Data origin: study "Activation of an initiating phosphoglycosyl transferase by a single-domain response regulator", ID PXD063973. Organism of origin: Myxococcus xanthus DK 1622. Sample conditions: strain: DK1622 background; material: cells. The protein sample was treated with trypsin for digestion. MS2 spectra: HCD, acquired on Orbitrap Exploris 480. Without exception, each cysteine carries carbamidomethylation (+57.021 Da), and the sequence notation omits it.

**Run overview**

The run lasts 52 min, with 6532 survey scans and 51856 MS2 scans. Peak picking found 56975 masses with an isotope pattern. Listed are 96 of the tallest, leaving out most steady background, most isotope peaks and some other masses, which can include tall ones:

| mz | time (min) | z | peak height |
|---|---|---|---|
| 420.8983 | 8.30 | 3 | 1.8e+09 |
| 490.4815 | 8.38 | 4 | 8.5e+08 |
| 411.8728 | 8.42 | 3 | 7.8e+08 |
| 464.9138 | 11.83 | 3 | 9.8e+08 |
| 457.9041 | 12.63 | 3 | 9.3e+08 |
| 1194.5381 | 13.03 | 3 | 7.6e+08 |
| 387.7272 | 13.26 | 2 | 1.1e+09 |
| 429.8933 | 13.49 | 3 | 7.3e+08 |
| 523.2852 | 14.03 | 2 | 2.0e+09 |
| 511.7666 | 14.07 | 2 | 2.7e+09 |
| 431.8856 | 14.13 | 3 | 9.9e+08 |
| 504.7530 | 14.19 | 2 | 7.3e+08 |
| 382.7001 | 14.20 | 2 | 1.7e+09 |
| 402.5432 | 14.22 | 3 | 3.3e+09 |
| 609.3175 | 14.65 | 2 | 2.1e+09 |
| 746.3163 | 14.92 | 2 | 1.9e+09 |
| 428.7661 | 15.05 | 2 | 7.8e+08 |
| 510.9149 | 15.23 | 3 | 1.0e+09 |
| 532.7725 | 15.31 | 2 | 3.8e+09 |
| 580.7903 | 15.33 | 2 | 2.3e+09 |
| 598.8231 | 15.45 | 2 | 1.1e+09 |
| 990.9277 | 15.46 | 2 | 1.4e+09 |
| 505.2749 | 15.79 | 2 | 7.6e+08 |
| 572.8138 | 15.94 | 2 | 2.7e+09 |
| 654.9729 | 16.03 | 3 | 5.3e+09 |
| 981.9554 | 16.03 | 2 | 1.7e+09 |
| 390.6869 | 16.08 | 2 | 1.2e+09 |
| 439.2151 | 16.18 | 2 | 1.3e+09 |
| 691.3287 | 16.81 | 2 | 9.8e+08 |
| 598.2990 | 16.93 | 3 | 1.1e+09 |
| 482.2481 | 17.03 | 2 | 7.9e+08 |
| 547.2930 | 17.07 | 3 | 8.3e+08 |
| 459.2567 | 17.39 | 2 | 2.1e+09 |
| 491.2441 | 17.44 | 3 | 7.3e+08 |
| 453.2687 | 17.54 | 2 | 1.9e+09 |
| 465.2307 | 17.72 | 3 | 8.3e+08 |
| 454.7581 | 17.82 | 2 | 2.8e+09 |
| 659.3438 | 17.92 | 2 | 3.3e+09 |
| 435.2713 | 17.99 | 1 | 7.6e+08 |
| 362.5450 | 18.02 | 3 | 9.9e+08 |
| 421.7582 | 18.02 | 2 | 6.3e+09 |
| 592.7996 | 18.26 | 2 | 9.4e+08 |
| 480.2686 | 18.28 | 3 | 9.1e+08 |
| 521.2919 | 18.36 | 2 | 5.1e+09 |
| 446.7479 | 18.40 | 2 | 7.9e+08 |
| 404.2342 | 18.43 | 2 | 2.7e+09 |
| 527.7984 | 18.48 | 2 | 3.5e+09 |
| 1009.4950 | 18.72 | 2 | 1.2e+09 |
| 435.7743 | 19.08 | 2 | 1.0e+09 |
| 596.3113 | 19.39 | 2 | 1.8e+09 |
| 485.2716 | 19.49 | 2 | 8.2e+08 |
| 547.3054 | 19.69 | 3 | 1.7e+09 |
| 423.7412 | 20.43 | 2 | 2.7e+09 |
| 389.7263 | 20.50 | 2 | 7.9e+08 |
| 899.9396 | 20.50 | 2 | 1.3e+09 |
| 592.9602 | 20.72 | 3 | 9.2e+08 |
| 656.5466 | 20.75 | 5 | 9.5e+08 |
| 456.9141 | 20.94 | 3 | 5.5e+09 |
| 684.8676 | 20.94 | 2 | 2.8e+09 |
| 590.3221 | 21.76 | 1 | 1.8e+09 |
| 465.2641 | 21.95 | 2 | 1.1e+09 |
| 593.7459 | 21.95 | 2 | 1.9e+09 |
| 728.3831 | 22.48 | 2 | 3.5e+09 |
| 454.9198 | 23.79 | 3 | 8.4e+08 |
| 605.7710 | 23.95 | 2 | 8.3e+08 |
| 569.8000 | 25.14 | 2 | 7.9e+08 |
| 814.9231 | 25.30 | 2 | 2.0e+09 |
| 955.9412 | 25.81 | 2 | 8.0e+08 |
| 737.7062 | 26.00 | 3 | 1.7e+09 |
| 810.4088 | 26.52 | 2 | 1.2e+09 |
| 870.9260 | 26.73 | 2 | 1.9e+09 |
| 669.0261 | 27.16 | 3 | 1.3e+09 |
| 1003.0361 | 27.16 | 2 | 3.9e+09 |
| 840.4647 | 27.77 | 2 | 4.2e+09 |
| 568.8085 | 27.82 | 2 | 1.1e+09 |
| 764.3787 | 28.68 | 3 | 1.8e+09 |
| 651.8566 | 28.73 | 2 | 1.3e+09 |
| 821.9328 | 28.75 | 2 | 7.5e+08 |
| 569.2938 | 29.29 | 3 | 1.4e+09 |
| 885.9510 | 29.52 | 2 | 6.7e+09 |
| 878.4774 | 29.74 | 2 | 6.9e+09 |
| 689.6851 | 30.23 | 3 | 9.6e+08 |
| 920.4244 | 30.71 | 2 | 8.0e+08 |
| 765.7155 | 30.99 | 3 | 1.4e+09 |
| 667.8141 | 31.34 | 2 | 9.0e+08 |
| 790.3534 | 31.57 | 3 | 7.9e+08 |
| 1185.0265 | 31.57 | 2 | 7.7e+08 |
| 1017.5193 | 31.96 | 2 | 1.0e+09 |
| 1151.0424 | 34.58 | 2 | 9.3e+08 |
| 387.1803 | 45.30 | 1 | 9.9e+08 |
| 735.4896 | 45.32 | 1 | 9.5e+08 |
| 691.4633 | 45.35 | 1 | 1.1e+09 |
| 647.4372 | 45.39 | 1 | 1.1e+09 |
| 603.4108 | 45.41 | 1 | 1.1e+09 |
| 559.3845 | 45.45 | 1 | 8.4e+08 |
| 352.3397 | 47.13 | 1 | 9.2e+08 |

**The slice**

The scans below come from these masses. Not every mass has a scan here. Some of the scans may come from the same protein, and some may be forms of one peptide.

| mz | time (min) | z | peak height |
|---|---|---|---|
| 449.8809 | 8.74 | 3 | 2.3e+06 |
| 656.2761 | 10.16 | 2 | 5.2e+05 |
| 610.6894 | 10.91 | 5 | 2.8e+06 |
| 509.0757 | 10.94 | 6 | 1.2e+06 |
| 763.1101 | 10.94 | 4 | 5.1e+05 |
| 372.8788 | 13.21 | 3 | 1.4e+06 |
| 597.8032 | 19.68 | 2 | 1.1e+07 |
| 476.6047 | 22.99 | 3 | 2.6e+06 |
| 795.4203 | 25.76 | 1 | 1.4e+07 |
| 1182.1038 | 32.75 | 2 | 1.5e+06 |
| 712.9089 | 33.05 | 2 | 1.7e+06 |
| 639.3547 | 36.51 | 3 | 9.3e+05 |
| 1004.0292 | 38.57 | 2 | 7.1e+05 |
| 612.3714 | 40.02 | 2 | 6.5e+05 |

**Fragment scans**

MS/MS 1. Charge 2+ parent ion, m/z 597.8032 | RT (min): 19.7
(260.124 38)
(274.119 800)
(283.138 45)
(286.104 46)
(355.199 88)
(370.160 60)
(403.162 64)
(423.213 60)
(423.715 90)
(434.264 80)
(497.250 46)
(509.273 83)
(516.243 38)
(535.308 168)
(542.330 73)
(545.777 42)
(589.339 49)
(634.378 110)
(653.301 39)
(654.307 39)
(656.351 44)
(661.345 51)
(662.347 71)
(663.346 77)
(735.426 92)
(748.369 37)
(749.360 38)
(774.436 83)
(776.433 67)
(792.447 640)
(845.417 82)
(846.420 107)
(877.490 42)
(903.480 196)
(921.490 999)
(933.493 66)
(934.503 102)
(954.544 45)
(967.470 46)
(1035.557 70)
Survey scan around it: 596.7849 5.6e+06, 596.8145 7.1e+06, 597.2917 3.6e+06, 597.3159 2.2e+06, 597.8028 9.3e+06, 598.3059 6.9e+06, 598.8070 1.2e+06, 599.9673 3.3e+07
Peptide matches:
- SWEGTVTSVTK [very high, 99%]
Source protein: Lipoprotein (MXAN_1539, Q1DC33)
Peak annotations: 434.264 = y4, 535.308 = y5, 634.378 = y6, 735.426 = y7, 792.447 = y8, 921.490 = y9, 274.119 = b2, 403.162 = b3, 774.436 = y8-H2O, 903.480 = y9-H2O, 545.777 = y10-NH3 2+

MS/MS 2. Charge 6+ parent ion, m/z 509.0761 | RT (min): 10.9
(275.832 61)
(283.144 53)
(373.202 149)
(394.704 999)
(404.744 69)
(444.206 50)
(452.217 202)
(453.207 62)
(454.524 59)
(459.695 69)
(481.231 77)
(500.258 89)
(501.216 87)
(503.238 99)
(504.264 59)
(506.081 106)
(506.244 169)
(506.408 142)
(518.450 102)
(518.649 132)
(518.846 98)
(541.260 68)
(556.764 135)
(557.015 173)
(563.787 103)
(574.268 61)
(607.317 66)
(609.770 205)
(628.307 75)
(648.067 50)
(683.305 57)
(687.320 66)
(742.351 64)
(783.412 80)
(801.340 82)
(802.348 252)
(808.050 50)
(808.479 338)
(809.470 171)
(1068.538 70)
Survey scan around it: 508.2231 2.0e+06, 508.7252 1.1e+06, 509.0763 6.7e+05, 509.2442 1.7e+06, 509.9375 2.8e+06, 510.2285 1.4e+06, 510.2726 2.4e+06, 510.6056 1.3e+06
Peptide matches:
- AKDEPPTSPARAEEEDAEADDSGRPRPR [low, 60%]
- none of these [low, 40%]
Source protein: Lipoprotein (MXAN_1539, Q1DC33), if the peptide is right
Peak annotations: 275.832 = y7 3+, 563.787 = y10 2+, 628.307 = y11 2+, 481.231 = y13 3+, 444.206 = b4, 541.260 = b5, 506.081 = parent-H2O 6+, 506.244 = parent-NH3 6+, 506.408 = parent-NH3 6+ iso1

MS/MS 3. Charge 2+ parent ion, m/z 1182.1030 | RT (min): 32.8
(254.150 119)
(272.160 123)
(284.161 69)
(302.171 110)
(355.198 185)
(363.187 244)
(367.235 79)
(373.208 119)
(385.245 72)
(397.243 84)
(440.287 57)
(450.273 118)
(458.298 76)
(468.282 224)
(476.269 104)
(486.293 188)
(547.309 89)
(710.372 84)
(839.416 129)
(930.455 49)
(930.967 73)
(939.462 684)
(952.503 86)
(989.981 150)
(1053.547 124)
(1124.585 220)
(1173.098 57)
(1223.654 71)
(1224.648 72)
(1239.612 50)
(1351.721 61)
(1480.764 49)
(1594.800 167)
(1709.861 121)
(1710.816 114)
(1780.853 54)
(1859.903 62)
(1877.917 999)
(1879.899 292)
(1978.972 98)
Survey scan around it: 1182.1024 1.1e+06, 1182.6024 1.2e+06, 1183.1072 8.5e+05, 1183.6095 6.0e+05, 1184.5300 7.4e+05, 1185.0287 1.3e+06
Peptide matches:
- LASLTPADGGEQVATLEYAISEK [very high, 99%]
Source protein: Lipoprotein (MXAN_1539, Q1DC33)
Peak annotations: 363.187 = y3, 476.269 = y4, 547.309 = y5, 710.372 = y6, 839.416 = y7, 952.503 = y8, 1053.547 = y9, 1124.585 = y10, 1223.654 = y11, 1351.721 = y12, 1480.764 = y13, 1594.800 = y15, 1780.853 = y17, 1877.917 = y18, 939.462 = y18 2+, 1978.972 = y19, 989.981 = y19 2+, 272.160 = b3, 385.245 = b4, 486.293 = b5, 1239.612 = b13, 1859.903 = y18-H2O, 930.455 = y18-H2O 2+, 254.150 = b3-H2O, 367.235 = b4-H2O, 468.282 = b5-H2O, 458.298 = a5, 1173.098 = parent-H2O 2+, 284.161 = int(SLT-H2O), 302.171 = int(SLT), 373.208 = int(ASLT), 1224.648 = y11 iso1

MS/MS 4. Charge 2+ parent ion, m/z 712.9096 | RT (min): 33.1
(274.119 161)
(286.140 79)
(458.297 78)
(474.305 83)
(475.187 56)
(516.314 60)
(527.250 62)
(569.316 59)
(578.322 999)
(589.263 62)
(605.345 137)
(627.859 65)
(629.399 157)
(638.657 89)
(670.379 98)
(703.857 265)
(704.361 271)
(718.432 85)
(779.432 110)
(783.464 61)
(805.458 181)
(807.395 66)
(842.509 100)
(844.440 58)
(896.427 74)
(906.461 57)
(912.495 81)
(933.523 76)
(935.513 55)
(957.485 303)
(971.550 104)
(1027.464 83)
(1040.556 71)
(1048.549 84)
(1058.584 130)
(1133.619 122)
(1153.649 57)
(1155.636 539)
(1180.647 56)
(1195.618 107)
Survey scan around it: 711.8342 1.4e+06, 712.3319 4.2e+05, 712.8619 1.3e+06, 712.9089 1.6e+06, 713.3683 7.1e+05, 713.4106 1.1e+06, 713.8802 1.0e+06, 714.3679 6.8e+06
Peptide matches:
- LGVPSENVLEVLR [very high, 99%]
Source protein: Protein FrzA (frzA, P43498)
Peak annotations: 516.314 = y4, 629.399 = y5, 842.509 = y7, 971.550 = y8, 1058.584 = y9, 1155.636 = y10, 578.322 = y10 2+, 627.859 = y11 2+, 569.316 = y10-H2O 2+, 527.250 = int(PSENV)

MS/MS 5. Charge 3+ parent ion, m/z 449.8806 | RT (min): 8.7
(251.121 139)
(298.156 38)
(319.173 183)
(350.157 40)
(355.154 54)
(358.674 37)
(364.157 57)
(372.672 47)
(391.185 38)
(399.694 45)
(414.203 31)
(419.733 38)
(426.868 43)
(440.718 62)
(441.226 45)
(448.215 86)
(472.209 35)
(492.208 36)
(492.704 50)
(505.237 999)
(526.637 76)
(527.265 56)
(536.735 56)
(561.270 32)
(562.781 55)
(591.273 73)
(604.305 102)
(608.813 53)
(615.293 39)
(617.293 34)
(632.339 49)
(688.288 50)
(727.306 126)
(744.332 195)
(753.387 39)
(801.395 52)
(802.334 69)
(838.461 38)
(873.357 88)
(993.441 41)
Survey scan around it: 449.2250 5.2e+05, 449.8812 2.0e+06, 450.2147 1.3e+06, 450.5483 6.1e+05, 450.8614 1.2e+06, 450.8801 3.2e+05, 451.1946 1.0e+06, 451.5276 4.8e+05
Peptide matches:
- WKEGNEVGEGSR [high, 90%]
Source protein: DUF3892 domain-containing protein (MXAN_2229, Q1DA73)
Peak annotations: 319.173 = y3, 448.215 = y4, 505.237 = y5, 604.305 = y6, 615.293 = b5, 744.332 = b6, 372.672 = b6 2+, 298.156 = b2-NH3, 727.306 = b6-NH3, 364.157 = b6-NH3 2+

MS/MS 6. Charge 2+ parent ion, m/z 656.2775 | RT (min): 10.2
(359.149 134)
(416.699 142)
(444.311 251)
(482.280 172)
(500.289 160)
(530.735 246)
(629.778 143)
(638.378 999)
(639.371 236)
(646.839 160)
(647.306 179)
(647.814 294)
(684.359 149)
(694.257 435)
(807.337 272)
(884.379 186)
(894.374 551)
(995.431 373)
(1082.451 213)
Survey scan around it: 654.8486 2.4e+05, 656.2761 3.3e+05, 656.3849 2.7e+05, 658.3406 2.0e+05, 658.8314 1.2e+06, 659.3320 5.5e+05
Peptide matches:
- SAASTSIDEDCR [high, 90%]
Source protein: Lipoprotein (MXAN_5739, Q1D0E7)
Peak annotations: 694.257 = y5, 807.337 = y6, 894.374 = y7, 1082.451 = y9

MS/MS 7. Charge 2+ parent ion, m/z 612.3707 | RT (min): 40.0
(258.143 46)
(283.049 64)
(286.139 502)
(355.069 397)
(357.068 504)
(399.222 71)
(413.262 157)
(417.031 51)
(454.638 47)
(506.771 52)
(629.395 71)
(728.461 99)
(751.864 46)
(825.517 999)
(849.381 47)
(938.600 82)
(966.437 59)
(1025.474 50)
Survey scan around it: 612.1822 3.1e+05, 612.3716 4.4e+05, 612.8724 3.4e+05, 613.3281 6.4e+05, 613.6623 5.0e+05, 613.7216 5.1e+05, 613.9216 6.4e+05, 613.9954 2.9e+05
Peptide matches:
- GEVLPVLDLLR [high, 90%]
Source protein: Protein FrzA (frzA, P43498)
Peak annotations: 629.395 = y5, 728.461 = y6, 825.517 = y7, 413.262 = y7 2+, 938.600 = y8, 286.139 = b3, 399.222 = b4, 258.143 = a3

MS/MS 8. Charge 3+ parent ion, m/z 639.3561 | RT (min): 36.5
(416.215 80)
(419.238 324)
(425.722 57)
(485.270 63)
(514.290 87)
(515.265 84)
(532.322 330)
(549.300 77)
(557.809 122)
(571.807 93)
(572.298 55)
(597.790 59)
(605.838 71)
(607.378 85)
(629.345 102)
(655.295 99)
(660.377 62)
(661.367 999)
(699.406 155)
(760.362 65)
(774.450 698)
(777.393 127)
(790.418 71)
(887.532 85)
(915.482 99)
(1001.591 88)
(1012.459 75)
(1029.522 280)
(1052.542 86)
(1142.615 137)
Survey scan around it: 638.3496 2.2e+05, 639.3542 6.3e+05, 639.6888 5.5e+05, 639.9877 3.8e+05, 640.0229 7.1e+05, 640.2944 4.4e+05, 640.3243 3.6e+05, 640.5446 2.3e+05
Peptide matches:
- TKAN(+0.98)GILTDNLLELPRF [high, 95%]
Source protein: DUF3892 domain-containing protein (MXAN_2229, Q1DA73)
Peak annotations: 419.238 = y3, 532.322 = y4, 661.367 = y5, 774.450 = y6, 887.532 = y7, 1001.591 = y8, 416.215 = b4, 699.406 = b7, 915.482 = b9, 1029.522 = b10, 515.265 = b10 2+, 1142.615 = b11, 571.807 = b11 2+

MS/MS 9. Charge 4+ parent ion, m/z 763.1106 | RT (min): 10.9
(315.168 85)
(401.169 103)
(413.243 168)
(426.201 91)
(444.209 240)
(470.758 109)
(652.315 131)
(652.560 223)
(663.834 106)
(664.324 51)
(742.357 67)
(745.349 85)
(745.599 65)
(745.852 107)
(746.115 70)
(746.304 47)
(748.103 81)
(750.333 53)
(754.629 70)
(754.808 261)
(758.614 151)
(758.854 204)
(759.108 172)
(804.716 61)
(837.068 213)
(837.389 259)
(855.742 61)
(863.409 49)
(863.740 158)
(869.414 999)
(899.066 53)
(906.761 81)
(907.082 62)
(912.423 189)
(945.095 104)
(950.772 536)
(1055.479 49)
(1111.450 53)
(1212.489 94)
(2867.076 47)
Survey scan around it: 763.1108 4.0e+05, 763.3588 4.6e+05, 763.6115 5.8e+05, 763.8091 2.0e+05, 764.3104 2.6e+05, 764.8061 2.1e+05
Peptide matches:
- AKDEPPTSPARAEEEDAEADDSGRPRPR [high, 90%]
Source protein: Lipoprotein (MXAN_1539, Q1DC33)
Peak annotations: 413.243 = y7 2+, 470.758 = y8 2+, 663.834 = y12 2+, 804.716 = y22 3+, 837.068 = y23 3+, 869.414 = y24 3+, 912.423 = y25 3+, 950.772 = y26 3+, 745.349 = y27 4+, 315.168 = b3, 444.209 = b4, 1055.479 = b20 2+, 426.201 = b4-H2O, 758.614 = parent-H2O 4+, 758.854 = parent-NH3 4+, 745.599 = y27 4+ iso1, 745.852 = y27 4+ iso2, 759.108 = parent-NH3 4+ iso1

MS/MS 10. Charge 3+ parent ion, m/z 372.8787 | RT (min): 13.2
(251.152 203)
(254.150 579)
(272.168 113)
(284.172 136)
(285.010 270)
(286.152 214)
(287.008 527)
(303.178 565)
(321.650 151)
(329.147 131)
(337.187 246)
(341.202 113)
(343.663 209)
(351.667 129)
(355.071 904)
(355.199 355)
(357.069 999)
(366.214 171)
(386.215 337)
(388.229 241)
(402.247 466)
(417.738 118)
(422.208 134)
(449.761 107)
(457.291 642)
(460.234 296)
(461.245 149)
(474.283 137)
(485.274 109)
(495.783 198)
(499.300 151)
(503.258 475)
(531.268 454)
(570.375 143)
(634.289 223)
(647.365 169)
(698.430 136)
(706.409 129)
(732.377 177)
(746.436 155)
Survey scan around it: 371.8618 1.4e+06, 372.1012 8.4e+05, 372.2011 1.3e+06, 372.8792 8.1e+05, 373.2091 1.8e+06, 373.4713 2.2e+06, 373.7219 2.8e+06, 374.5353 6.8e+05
Peptide matches:
- FAAEQIPGKR [moderate, 80%]
- none of these [very low, 20%]
Source protein: Uncharacterized protein (MXAN_5876, Q1D010), if the peptide is right
Peak annotations: 457.291 = y4, 570.375 = y5, 698.430 = y6, 449.761 = y8 2+, 485.274 = y9 2+, 341.202 = y6-NH3 2+

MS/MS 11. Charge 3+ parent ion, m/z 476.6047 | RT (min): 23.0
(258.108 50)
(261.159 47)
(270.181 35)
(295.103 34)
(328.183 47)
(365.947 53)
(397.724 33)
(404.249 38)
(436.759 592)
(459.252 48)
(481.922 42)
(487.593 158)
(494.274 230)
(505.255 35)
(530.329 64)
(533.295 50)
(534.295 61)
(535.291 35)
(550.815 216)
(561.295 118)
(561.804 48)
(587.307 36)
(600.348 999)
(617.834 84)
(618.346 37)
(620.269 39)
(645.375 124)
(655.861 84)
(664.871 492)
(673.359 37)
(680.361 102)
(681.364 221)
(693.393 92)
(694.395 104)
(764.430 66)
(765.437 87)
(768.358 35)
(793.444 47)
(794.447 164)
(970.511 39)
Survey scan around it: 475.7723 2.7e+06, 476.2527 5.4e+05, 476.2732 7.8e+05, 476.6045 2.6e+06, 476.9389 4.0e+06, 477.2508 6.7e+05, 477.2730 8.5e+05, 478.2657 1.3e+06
Peptide matches:
- VEVIDARPPYLR [very high, 99%]
Source protein: DUF3892 domain-containing protein (MXAN_2229, Q1DA73)
Peak annotations: 645.375 = y5, 436.759 = y7 2+, 494.274 = y8 2+, 550.815 = y9 2+, 600.348 = y10 2+, 664.871 = y11 2+, 328.183 = b3, 970.511 = y8-NH3, 655.861 = y11-H2O 2+, 765.437 = b7-H2O, 561.804 = b10-H2O 2+, 618.346 = b11-H2O 2+
Probable second peptide in the scan: GVIFEGSLK (2+, m/z 475.27): 270.181 = b3, 404.249 = y4, 533.295 = y5, 680.361 = y6, 793.444 = y7

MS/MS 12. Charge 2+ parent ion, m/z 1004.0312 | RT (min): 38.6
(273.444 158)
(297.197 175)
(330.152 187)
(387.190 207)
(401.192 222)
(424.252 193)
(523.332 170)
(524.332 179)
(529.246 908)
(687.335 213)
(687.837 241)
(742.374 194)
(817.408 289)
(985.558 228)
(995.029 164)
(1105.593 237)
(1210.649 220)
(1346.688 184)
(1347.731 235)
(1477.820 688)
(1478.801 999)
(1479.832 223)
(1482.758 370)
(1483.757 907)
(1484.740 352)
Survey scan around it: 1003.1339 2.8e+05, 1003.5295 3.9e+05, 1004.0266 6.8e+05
Peptide matches: no reliable match

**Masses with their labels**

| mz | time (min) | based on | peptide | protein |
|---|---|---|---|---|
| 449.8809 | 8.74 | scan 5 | WKEGNEVGEGSR | DUF3892 domain-containing protein (Q1DA73) |
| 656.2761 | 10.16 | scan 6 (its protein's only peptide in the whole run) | SAASTSIDEDCR | Lipoprotein (Q1D0E7) (rests on one peptide) |
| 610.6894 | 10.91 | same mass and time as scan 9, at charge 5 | AKDEPPTSPARAEEEDAEADDSGRPRPR | Lipoprotein (Q1DC33) |
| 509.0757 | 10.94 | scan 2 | AKDEPPTSPARAEEEDAEADDSGRPRPR (uncertain) | Lipoprotein (Q1DC33), if the peptide is right |
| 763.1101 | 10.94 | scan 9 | AKDEPPTSPARAEEEDAEADDSGRPRPR | Lipoprotein (Q1DC33) |
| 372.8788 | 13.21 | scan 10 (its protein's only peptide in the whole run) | FAAEQIPGKR (uncertain) | Uncharacterized protein (Q1D010), if the peptide is right (rests on one peptide) |
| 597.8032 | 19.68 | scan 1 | SWEGTVTSVTK | Lipoprotein (Q1DC33) |
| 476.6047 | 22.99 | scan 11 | VEVIDARPPYLR | DUF3892 domain-containing protein (Q1DA73) |
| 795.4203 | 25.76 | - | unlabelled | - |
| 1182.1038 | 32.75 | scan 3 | LASLTPADGGEQVATLEYAISEK | Lipoprotein (Q1DC33) |
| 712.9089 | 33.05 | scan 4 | LGVPSENVLEVLR | frzA |
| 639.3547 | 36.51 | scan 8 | TKAN(+0.98)GILTDNLLELPRF | DUF3892 domain-containing protein (Q1DA73) |
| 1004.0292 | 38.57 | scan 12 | unlabelled | - |
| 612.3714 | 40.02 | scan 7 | GEVLPVLDLLR | frzA |

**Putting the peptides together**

- Scans 1, 3 and 9: 3 peptides of Lipoprotein (MXAN_1539, Q1DC33). These scans cover residues 211-233, 240-267 and 295-305 of its 341 residues. Scan 2 may belong here too.
- Scans 4 and 7: 2 peptides of Protein FrzA (frzA, P43498). These scans cover residues 27-39 and 61-71 of its 160 residues.
- Scans 5, 8 and 11: 3 peptides of DUF3892 domain-containing protein (MXAN_2229, Q1DA73). These scans cover residues 65-76 and 100-128 of its 128 residues.